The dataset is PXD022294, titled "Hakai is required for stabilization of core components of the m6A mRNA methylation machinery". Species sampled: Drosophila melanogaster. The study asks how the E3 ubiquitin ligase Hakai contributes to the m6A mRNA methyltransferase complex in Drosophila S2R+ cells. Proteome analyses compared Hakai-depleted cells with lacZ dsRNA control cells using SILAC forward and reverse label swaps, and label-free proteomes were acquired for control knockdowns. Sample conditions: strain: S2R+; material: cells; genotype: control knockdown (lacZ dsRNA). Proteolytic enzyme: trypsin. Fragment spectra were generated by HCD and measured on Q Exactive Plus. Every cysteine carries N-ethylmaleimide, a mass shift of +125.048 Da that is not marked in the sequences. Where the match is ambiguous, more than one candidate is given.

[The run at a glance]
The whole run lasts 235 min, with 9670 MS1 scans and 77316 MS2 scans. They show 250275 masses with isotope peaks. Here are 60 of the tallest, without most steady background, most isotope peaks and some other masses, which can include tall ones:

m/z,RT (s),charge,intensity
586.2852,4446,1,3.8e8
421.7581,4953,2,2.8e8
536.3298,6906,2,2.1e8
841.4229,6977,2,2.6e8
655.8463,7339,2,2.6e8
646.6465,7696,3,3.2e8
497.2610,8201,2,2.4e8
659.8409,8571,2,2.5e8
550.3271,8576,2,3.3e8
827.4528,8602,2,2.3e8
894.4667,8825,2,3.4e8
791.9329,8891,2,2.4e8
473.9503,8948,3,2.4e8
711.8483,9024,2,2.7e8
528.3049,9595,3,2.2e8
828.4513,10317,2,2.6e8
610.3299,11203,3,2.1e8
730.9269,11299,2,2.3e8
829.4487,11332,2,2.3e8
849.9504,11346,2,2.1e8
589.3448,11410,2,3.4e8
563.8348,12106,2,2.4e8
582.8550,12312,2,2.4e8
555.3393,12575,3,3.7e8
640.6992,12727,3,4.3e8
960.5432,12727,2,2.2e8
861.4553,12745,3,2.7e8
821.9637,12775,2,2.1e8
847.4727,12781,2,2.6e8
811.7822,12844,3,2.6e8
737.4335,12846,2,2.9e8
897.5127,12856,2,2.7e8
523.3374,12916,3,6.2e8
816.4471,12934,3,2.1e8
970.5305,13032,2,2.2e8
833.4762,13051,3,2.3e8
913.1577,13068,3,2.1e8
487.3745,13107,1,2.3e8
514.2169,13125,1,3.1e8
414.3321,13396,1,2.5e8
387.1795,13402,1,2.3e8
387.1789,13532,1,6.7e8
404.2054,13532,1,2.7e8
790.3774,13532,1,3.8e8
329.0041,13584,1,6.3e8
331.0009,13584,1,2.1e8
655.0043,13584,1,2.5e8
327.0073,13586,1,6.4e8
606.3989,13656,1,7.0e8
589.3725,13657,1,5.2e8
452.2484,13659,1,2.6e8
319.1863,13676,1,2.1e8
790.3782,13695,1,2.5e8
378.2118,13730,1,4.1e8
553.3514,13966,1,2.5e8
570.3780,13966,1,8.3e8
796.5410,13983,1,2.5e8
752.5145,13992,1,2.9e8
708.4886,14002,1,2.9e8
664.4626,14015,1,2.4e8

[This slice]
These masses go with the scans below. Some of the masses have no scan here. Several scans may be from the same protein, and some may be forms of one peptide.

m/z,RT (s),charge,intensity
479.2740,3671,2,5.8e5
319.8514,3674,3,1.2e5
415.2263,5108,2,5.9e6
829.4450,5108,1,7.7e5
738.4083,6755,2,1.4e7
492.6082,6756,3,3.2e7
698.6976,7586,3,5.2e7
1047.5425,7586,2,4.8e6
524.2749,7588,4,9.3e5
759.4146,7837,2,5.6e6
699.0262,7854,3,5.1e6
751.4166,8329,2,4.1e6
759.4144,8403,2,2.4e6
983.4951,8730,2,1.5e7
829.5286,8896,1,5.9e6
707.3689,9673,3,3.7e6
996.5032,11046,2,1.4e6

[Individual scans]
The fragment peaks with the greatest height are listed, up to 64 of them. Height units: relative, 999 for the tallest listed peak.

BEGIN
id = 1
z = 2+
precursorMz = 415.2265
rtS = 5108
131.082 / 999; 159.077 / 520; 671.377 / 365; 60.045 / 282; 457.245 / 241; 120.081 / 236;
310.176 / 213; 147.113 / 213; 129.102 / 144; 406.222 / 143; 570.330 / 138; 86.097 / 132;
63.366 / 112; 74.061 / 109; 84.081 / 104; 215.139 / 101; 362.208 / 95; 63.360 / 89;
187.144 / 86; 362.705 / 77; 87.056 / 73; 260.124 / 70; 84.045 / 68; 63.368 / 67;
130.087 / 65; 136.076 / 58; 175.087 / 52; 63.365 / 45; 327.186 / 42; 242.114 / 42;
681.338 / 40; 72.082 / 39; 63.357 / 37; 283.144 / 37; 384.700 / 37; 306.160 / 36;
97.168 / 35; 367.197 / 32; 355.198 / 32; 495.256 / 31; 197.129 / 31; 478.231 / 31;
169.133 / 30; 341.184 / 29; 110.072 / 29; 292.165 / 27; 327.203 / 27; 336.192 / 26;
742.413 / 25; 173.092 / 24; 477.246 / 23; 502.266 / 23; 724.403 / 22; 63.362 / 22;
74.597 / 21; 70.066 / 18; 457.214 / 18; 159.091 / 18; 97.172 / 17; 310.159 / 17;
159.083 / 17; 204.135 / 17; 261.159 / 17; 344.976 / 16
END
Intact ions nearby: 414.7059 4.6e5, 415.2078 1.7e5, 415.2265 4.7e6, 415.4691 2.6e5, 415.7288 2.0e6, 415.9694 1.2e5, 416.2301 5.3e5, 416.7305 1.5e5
Sequence: SATLFYK, almost certain
Protein: Fatty acid synthase (FASN1, B7Z001)
Interpreted peaks:
a2: 131.082
b2: 159.077
y5: 671.377
a1: 60.045
y3: 457.245
imm. F: 120.081
y2: 310.176
y1: 147.113
y1-H2O: 129.102
p-H2O 2+: 406.222
y4: 570.330
imm. L/I: 86.097
imm. T: 74.061
imm. K-NH3: 84.081
int TL: 215.139
int TLF: 362.208
int TL-CO: 187.144
y6-H2O 2+: 362.705
b3: 260.124
y1-NH3: 130.087
imm. Y: 136.076
y5-H2O 2+: 327.186
b3-H2O: 242.114
b4-H2O: 355.198
int TL-H2O: 197.129
y2-H2O: 292.165
y5 2+: 336.192
y6: 742.413
int AT: 173.092
b5-H2O: 502.266
y6-H2O: 724.403
int LF: 261.159

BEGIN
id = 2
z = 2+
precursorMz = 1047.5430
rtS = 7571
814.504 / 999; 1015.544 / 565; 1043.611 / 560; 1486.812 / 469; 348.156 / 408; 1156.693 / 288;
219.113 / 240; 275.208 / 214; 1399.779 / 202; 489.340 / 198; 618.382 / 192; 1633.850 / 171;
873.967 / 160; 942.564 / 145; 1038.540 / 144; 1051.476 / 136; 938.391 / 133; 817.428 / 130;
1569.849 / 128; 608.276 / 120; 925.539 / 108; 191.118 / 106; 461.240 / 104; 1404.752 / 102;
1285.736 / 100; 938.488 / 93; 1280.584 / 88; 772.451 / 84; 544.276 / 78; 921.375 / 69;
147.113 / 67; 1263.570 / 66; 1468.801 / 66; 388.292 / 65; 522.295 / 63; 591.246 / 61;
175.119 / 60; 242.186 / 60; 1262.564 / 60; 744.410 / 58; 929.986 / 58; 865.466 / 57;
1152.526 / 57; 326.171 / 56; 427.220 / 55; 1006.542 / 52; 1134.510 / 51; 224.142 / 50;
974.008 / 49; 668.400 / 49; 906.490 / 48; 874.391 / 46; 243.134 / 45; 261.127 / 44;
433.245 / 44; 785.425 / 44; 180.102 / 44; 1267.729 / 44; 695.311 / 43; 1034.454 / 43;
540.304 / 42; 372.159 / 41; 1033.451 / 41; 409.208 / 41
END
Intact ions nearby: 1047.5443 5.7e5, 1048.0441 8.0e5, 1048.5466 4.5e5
Sequence: FAELM(+15.99)SNEITQPVETIKK, almost certain
Protein: Fatty acid synthase (FASN1, B7Z001)
Interpreted peaks:
y7: 814.504
p-CH4SO 2+: 1015.544
y9: 1043.611
y13: 1486.812
b3: 348.156
y10: 1156.693
b2: 219.113
y2: 275.208
y12: 1399.779
y4: 489.340
y5: 618.382
y14: 1633.850
y15 2+: 873.967
y8: 942.564
p-H2O 2+: 1038.540
b9: 1051.476
b8: 938.391
y14 2+: 817.428
y14-CH4SO: 1569.849
b5: 608.276
y8-NH3: 925.539
a2: 191.118
b4: 461.240
y11: 1285.736
y16 2+: 938.488
b11: 1280.584
b5-CH4SO: 544.276
b8-NH3: 921.375
y1: 147.113
b11-H2O iso1: 1263.570
y13-H2O: 1468.801
y3: 388.292
int IK: 242.186
b11-H2O: 1262.564
y16-NH3 2+: 929.986
b10: 1152.526
int PVE: 326.171
int PVET: 427.220
b10-H2O: 1134.510
y17 2+: 974.008
int PVETIK: 668.400
y16-CH4SO 2+: 906.490
b8-CH4SO: 874.391
int EL: 243.134
int LM(+15.99): 261.127
a4: 433.245
y14-CH4SO 2+: 785.425
y11-H2O: 1267.729
b6: 695.311
b9-NH3: 1034.454
int PVETI: 540.304

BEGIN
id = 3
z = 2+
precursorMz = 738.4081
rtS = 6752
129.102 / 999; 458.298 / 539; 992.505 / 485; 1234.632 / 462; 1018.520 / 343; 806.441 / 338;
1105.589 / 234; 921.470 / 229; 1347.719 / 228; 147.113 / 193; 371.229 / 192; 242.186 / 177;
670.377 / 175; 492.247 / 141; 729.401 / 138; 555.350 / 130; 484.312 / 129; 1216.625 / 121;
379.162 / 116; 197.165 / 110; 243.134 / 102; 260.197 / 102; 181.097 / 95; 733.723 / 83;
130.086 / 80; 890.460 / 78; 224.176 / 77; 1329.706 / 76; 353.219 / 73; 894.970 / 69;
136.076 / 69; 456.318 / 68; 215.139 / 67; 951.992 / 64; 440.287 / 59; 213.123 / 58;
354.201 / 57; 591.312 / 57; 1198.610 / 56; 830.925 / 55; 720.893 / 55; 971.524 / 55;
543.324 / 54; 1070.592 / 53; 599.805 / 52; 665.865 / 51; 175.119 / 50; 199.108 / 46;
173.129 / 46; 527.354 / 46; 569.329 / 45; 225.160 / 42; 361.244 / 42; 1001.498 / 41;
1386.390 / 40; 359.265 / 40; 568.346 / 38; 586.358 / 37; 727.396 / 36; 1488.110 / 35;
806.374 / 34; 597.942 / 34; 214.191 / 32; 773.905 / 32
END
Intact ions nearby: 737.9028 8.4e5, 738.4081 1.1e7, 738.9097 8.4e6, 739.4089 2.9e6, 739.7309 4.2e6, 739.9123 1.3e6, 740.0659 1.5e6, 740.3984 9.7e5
Sequence: KLELADGYQPTLK, almost certain
Protein: Fatty acid synthase (FASN1, B7Z001)
Interpreted peaks:
y1-H2O: 129.102
y4: 458.298
y9: 992.505
y11: 1234.632
b9: 1018.520
y7: 806.441
y10: 1105.589
y8: 921.470
y12: 1347.719
y1: 147.113
b3: 371.229
b2: 242.186
b6: 670.377
p-H2O 2+: 729.401
b5: 555.350
b4: 484.312
b11: 1216.625
int LE: 243.134
y2: 260.197
int PT-H2O: 181.097
y1-NH3: 130.086
b8: 890.460
b2-H2O: 224.176
b12: 1329.706
b3-H2O: 353.219
imm. Y: 136.076
a4: 456.318
int TL: 215.139
y4-H2O: 440.287
b3-NH3: 354.201
b11-H2O: 1198.610
b11-H2O 2+: 599.805
int PT: 199.108
a5: 527.354
y5-NH3: 569.329
b2-NH3: 225.160
y3: 361.244
b9-NH3: 1001.498
y5-H2O: 568.346
y5: 586.358
b7: 727.396
a2: 214.191

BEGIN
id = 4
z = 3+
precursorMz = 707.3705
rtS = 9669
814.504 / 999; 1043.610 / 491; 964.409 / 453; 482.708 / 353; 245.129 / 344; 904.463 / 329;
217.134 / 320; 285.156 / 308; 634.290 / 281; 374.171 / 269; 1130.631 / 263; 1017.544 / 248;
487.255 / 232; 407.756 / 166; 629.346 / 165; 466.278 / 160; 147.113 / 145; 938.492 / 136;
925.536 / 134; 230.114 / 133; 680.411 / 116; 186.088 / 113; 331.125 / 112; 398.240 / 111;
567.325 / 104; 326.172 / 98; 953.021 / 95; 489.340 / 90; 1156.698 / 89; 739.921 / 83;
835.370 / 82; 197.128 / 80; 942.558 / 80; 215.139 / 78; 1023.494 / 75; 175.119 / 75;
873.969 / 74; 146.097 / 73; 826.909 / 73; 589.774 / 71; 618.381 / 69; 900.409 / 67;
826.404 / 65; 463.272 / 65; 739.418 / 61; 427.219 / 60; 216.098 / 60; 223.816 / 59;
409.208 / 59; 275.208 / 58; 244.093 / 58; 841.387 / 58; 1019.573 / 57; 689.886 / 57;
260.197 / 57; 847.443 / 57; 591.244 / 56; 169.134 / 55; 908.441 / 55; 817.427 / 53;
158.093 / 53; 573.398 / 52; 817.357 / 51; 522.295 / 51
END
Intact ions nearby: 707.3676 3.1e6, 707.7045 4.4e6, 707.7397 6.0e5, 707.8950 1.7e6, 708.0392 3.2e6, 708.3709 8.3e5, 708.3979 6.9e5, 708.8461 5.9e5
Against scan 2, the neutral mass is about 26.02 Da heavier. The peaks in common include that scan's y5, y7, y8, y9, y10, y14 2+, y15 2+ and y16 2+. Shifted by that mass: scan 2's b2 to 245.129, b3 to 374.171, b4 to 487.255, b5 to 634.290, b8 to 964.409.
Sequence: (+26.02)-FAELM(+15.99)SNEITQPVETIKK, highly likely
Protein: Fatty acid synthase (FASN1, B7Z001)
Interpreted peaks:
y7: 814.504
y9: 1043.610
b8: 964.409
b2: 245.129
a2: 217.134
b5: 634.290
b3: 374.171
b4: 487.255
y7 2+: 407.756
y1: 147.113
y16 2+: 938.492
y8-NH3: 925.536
int TQ: 230.114
int SNE: 331.125
int PVE: 326.172
y4: 489.340
y10: 1156.698
b7: 835.370
int PV: 197.128
y8: 942.558
int IT: 215.139
y15 2+: 873.969
a1: 146.097
y5: 618.381
b8-CH4SO: 900.409
y8-NH3 2+: 463.272
int PVET: 427.219
int NE-CO: 216.098
y2: 275.208
int NE: 244.093
int PV-CO: 169.134
y14 2+: 817.427
b7-H2O: 817.357

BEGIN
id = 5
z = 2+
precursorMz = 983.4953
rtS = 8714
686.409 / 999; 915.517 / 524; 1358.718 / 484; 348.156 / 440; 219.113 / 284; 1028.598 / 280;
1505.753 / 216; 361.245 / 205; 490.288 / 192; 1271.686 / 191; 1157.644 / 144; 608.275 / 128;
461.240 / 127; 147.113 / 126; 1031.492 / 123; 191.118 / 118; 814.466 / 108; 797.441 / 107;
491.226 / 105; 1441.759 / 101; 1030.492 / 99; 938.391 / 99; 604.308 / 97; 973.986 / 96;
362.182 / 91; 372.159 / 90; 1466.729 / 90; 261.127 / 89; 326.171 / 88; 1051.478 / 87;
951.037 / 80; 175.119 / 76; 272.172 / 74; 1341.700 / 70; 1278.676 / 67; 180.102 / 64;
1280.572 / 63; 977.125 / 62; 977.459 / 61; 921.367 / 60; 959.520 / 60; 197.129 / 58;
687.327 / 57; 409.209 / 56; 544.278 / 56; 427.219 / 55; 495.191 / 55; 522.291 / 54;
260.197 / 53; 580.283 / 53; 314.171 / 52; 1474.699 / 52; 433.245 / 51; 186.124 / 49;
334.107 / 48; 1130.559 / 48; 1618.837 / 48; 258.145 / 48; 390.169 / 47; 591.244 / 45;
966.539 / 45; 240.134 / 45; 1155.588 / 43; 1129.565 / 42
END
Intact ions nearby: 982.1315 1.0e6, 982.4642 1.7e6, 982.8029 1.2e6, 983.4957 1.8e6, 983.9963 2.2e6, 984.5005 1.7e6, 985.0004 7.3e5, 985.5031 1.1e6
Compared with scan 2, the neutral mass is about 128.10 Da lighter. Shared peaks include that scan's b2, b3, b4, b5, b8, b9 and y1. Shifted by that mass: scan 2's y3 to 260.197 (y2 here), y4 to 361.245 (y3 here), y5 to 490.288 (y4 here), y7 to 686.409 (y6 here), y8 to 814.466 (y7 here).
Sequence: FAELM(+15.99)SNEITQPVETIK, almost certain
Protein: Fatty acid synthase (FASN1, B7Z001)
Interpreted peaks:
y6: 686.409
y8: 915.517
y12: 1358.718
b3: 348.156
b2: 219.113
y9: 1028.598
y13: 1505.753
y3: 361.245
y4: 490.288
y11: 1271.686
y10: 1157.644
b5: 608.275
b4: 461.240
y1: 147.113
a2: 191.118
y7: 814.466
y7-NH3: 797.441
y13-CH4SO: 1441.759
b8: 938.391
int ELM(+15.99)-H2O: 372.159
int LM(+15.99): 261.127
int PVE: 326.171
b9: 1051.478
y12-NH3: 1341.700
b8-NH3: 921.367
int PV: 197.129
b5-CH4SO: 544.278
int PVET: 427.219
y2: 260.197
a5: 580.283
int AEL: 314.171
a4: 433.245
y14: 1618.837
int ELM(+15.99): 390.169

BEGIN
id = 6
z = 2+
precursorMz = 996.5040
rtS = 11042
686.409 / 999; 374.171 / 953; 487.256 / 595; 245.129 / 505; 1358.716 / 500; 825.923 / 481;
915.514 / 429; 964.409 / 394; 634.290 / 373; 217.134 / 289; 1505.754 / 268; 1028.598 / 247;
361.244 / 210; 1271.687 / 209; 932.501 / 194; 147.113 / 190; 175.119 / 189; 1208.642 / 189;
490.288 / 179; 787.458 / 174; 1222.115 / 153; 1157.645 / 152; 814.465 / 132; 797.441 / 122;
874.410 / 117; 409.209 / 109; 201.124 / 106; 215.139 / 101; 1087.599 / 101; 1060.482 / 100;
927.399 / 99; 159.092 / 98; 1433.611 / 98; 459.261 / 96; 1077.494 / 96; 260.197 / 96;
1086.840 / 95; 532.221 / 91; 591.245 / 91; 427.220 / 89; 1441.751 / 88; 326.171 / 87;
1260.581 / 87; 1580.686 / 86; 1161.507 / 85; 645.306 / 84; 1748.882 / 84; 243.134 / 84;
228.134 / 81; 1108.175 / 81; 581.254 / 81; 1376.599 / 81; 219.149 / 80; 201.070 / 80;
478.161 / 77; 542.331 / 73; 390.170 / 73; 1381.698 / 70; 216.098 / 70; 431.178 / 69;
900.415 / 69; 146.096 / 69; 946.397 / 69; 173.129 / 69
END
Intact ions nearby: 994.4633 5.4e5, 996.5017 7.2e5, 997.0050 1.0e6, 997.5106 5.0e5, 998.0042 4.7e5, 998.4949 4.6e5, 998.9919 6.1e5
Relative to scan 5, this peptide measures about 26.02 Da heavier. Recurring here: scan 5's y6, y7, y8, y9, y10, y11, y12 and y13. Moved by the same mass: scan 5's b2 to 245.129, b3 to 374.171, b4 to 487.256, b5 to 634.290, b8 to 964.409.
Sequence: (+26.02)-FAELM(+15.99)SNEITQPVETIK, highly likely
Protein: Fatty acid synthase (FASN1, B7Z001)
Interpreted peaks:
y6: 686.409
b3: 374.171
b4: 487.256
b2: 245.129
y12: 1358.716
y8: 915.514
b8: 964.409
b5: 634.290
a2: 217.134
y13: 1505.754
y9: 1028.598
y3: 361.244
y11: 1271.687
y1: 147.113
y4: 490.288
y10: 1157.645
y7: 814.465
y7-NH3: 797.441
int IT: 215.139
a4: 459.261
b9: 1077.494
y2: 260.197
int PVET: 427.220
y13-CH4SO: 1441.751
int PVE: 326.171
b10-NH3: 1161.507
int EL: 243.134
int M(+15.99)SNE: 478.161
int ELM(+15.99): 390.170
b8-CH4SO: 900.415
a1: 146.096
b8-H2O: 946.397

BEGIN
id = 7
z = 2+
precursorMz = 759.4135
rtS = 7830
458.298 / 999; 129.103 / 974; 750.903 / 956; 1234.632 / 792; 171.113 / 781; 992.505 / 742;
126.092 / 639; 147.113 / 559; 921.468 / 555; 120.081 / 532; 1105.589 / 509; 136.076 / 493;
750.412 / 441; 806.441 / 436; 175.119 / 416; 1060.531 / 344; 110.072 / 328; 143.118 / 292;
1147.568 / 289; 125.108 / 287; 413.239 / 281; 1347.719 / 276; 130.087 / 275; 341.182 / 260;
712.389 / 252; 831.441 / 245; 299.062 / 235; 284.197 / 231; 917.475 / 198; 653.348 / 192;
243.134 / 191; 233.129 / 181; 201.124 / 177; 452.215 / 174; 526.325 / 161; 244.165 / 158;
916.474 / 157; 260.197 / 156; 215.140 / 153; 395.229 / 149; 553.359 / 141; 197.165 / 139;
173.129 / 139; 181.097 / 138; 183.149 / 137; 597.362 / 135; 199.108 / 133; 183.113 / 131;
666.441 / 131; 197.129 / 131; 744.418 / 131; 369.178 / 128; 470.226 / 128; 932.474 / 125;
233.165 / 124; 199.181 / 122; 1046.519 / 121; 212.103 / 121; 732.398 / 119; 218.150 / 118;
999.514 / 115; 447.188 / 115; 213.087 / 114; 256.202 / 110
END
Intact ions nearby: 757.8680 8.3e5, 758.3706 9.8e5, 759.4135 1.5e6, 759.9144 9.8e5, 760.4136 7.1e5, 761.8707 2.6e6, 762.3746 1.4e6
Against scan 3, the neutral mass is about 42.01 Da heavier. Recurring here: that scan's y2, y4, y7, y8, y9, y10, y11 and y12. Moved by the same mass: scan 3's b2 to 284.197, b3 to 413.239, b4 to 526.325, b5 to 597.362, b6 to 712.389.
Sequence: (+42.01)-KLELADGYQPTLK, highly likely
Protein: Fatty acid synthase (FASN1, B7Z001)
Interpreted peaks:
y4: 458.298
y1-H2O: 129.103
p-NH3 2+: 750.903
y11: 1234.632
b1: 171.113
y9: 992.505
y1: 147.113
y8: 921.468
y10: 1105.589
imm. Y: 136.076
p-H2O 2+: 750.412
y7: 806.441
b9: 1060.531
a1: 143.118
b3: 413.239
y12: 1347.719
y1-NH3: 130.087
b6: 712.389
b2: 284.197
int LE: 243.134
b4: 526.325
y2: 260.197
int TL: 215.140
b3-H2O: 395.229
int PT-H2O: 181.097
b5: 597.362
int PT: 199.108
int TL-H2O: 197.129
b8: 932.474
y6-NH3: 732.398
a2: 256.202

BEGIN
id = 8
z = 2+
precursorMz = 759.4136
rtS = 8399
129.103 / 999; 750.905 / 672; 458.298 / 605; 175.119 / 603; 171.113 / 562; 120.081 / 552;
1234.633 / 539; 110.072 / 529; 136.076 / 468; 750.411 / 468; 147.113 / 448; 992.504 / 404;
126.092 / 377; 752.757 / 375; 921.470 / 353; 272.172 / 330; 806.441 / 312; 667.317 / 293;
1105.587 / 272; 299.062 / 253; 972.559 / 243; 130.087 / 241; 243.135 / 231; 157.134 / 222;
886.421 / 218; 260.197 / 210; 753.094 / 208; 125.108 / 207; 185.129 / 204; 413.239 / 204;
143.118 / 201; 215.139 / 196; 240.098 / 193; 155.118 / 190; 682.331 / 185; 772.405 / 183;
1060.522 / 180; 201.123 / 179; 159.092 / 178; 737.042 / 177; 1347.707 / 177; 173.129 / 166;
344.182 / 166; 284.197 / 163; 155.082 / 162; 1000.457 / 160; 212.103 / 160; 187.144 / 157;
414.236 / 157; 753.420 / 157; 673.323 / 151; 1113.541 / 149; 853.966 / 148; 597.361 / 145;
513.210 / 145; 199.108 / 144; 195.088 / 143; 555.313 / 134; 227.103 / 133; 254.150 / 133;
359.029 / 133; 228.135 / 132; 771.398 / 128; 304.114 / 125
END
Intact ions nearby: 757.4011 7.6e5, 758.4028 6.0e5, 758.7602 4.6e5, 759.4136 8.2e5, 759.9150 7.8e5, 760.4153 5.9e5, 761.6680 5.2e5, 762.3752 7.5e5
Same precursor as scan 7, but 9 min later. Recurring here: that scan's y2, y4, y7, y8, y9, y10, y11 and y12.
Sequence: (+42.01)-KLELADGYQPTLK, highly likely
Protein: Fatty acid synthase (FASN1, B7Z001)
Interpreted peaks:
y1-H2O: 129.103
p-NH3 2+: 750.905
y4: 458.298
b1: 171.113
y11: 1234.633
imm. Y: 136.076
p-H2O 2+: 750.411
y1: 147.113
y9: 992.504
y8: 921.470
y7: 806.441
y10: 1105.587
y1-NH3: 130.087
y2: 260.197
b3: 413.239
a1: 143.118
b9: 1060.522
y12: 1347.707
b2: 284.197
b5: 597.361

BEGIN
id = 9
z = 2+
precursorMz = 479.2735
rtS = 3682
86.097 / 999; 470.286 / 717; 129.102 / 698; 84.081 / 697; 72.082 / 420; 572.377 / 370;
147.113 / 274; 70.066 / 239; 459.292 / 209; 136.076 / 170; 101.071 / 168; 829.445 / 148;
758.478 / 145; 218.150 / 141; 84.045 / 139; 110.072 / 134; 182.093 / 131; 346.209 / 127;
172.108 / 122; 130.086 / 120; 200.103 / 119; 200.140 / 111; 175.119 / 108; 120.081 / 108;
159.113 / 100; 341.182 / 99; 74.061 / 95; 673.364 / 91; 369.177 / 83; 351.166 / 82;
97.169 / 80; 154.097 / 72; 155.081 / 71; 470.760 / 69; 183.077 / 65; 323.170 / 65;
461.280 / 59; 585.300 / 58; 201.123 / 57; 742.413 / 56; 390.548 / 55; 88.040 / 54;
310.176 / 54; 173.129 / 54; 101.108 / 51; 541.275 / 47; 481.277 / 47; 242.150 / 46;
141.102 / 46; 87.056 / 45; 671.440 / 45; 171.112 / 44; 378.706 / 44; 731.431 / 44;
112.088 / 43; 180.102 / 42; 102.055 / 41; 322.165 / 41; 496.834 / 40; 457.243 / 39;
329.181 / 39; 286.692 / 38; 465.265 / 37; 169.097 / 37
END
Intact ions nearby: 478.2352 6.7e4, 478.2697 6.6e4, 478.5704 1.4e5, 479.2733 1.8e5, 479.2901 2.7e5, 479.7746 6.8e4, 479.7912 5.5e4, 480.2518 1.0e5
Relative to scan 1, this peptide measures about 128.09 Da heavier. Recurring here: that scan's y1, y2, y3 and y6.
Sequence: KSATLFYK, almost certain
Protein: Fatty acid synthase (FASN1, B7Z001)
Interpreted peaks:
imm. L/I: 86.097
y1-H2O: 129.102
imm. K-NH3: 84.081
y1: 147.113
imm. Y: 136.076
y7: 829.445
y1-NH3: 130.086
imm. F: 120.081
imm. T: 74.061
p-NH3 2+: 470.760
y6: 742.413
y2: 310.176
a1: 101.108
b5-H2O 2+: 242.150
y3: 457.243
Apparently also in the isolation window: QASVIIQAK/2 at m/z 479.29, with b2 200.103, y2 218.150, y3 346.209, y4 459.292, y5 572.377, y6 671.440, y7 758.478

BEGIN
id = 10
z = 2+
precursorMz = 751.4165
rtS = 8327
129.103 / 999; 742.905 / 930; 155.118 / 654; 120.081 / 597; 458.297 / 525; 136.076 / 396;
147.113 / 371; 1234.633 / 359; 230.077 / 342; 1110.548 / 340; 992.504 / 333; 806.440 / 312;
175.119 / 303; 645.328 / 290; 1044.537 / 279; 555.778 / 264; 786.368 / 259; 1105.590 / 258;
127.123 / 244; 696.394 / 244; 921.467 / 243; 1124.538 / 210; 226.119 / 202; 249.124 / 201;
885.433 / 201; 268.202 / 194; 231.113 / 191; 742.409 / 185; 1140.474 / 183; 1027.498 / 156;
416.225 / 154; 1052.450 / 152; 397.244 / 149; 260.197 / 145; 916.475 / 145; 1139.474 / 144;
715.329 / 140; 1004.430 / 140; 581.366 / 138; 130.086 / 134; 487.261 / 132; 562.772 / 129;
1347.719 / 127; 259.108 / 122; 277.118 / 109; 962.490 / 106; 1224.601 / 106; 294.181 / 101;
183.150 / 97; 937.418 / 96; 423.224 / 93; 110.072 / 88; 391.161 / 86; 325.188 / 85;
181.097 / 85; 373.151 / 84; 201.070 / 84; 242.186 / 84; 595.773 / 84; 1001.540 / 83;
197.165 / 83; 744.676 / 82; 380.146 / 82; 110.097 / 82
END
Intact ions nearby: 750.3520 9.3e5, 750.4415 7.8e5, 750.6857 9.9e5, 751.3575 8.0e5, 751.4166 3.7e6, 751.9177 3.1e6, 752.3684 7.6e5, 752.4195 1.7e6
Relative to scan 3, this peptide measures about 26.02 Da heavier. Shared peaks include that scan's y2, y4, y7, y8, y9, y10, y11 and y12. Shifted by that mass: that scan's b2 to 268.202, b3 to 397.244, b5 to 581.366, b6 to 696.394, b8 to 916.475.
Sequence: (+26.02)-KLELADGYQPTLK, highly likely
Protein: Fatty acid synthase (FASN1, B7Z001)
Interpreted peaks:
y1-H2O: 129.103
p-NH3 2+: 742.905
b1: 155.118
y4: 458.297
imm. Y: 136.076
y1: 147.113
y11: 1234.633
y9: 992.504
y7: 806.440
b9: 1044.537
y10: 1105.590
a1: 127.123
b6: 696.394
y8: 921.467
int QP: 226.119
b2: 268.202
p-H2O 2+: 742.409
b3: 397.244
y2: 260.197
b8: 916.475
b5: 581.366
y1-NH3: 130.086
y12: 1347.719
y2-H2O: 242.186

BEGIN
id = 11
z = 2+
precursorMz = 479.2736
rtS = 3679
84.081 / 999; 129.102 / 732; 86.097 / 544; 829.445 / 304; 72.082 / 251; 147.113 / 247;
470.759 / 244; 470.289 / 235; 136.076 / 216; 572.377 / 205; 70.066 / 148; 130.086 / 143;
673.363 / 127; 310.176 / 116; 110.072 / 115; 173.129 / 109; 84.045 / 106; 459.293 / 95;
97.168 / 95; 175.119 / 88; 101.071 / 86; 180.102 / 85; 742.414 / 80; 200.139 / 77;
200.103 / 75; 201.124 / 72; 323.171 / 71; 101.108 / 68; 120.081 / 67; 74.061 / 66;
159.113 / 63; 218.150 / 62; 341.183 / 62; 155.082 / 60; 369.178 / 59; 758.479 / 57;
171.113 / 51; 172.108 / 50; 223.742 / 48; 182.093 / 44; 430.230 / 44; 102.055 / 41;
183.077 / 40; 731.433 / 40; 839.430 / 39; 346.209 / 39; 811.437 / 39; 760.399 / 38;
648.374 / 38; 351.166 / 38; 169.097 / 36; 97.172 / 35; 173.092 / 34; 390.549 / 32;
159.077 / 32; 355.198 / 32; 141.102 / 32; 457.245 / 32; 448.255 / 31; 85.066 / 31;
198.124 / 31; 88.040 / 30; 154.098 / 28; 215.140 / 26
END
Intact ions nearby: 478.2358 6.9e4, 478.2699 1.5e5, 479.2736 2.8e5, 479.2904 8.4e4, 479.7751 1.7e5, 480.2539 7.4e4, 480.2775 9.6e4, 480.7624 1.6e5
The same precursor as scan 9 and at about the same time. The peaks in common include scan 9's y1, y2, y3, y6 and y7.
Sequence: KSATLFYK, almost certain
Protein: Fatty acid synthase (FASN1, B7Z001)
Interpreted peaks:
imm. K-NH3: 84.081
y1-H2O: 129.102
imm. L/I: 86.097
y7: 829.445
y1: 147.113
p-NH3 2+: 470.759
imm. Y: 136.076
y1-NH3: 130.086
y2: 310.176
y6: 742.414
a1: 101.108
imm. F: 120.081
imm. T: 74.061
b7: 811.437
b6: 648.374
y3: 457.245
b2-H2O: 198.124
Apparently also in the isolation window: QASVIIQAK/2 at m/z 479.29, with b2 200.103, y2 218.150, y3 346.209, y4 459.293, y5 572.377, y7 758.479

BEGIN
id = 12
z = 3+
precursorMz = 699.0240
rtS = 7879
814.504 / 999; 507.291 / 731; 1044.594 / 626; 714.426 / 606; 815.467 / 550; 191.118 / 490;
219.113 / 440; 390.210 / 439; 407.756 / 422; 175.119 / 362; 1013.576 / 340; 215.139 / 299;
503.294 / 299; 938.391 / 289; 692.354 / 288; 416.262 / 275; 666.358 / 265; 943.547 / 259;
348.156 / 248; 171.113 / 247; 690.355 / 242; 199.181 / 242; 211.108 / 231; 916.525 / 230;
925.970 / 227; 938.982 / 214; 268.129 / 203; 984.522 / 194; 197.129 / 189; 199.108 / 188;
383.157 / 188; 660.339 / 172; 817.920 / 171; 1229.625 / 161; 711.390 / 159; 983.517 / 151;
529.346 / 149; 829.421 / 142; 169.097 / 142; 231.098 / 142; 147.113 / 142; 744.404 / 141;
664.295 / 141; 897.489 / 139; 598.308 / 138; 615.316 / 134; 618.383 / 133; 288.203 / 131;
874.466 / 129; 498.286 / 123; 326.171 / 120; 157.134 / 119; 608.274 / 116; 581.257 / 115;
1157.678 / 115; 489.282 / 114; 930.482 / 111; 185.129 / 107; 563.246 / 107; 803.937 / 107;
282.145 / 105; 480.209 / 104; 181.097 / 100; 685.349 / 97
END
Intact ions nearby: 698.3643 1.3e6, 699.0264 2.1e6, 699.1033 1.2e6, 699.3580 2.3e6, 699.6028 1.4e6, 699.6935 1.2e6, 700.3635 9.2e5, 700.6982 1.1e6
Relative to scan 2, the neutral mass is about 0.98 Da heavier. Shared peaks include scan 2's b2, b3, b5, b8, y1, y5 and y7. Moved by the same mass, divided by the ion's charge: scan 2's y8 to 943.547, y9 to 1044.594, y10 to 1157.678, y14 2+ to 817.920, y15 2+ to 874.466.
Sequence: FAELM(+15.99)SNEITQ(+0.98)PVETIKK, almost certain
Protein: Fatty acid synthase (FASN1, B7Z001)
Interpreted peaks:
y7: 814.504
y9: 1044.594
a2: 191.118
b2: 219.113
y7 2+: 407.756
b8: 938.391
y8: 943.547
b3: 348.156
y16 2+: 938.982
y14 2+: 817.920
y1: 147.113
y13 2+: 744.404
y5: 618.383
y15 2+: 874.466
int Q(+0.98)PV: 326.171
b5: 608.274
y10: 1157.678

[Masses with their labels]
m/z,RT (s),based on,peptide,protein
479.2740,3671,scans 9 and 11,KSATLFYK,FASN1
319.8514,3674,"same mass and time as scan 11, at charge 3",KSATLFYK,FASN1
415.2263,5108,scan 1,SATLFYK,FASN1
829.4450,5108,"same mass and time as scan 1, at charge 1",SATLFYK,FASN1
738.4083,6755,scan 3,KLELADGYQPTLK,FASN1
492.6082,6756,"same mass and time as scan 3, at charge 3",KLELADGYQPTLK,FASN1
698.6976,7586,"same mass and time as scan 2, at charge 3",FAELM(+15.99)SNEITQPVETIKK,FASN1
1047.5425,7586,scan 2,FAELM(+15.99)SNEITQPVETIKK,FASN1
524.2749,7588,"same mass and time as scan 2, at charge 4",FAELM(+15.99)SNEITQPVETIKK,FASN1
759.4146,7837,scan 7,(+42.01)-KLELADGYQPTLK,FASN1
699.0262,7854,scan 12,FAELM(+15.99)SNEITQ(+0.98)PVETIKK,FASN1
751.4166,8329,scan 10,(+26.02)-KLELADGYQPTLK,FASN1
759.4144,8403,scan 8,(+42.01)-KLELADGYQPTLK,FASN1
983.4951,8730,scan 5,FAELM(+15.99)SNEITQPVETIK,FASN1
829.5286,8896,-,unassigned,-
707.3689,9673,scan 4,(+26.02)-FAELM(+15.99)SNEITQPVETIKK,FASN1
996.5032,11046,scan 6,(+26.02)-FAELM(+15.99)SNEITQPVETIK,FASN1

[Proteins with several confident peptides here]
- Scans 1, 2, 3, 4, 5, 6, 7, 8, 9, 10, 11 and 12: 5 peptides of Fatty acid synthase (FASN1, B7Z001). These scans cover residues 2441-2478 of its 2540 residues.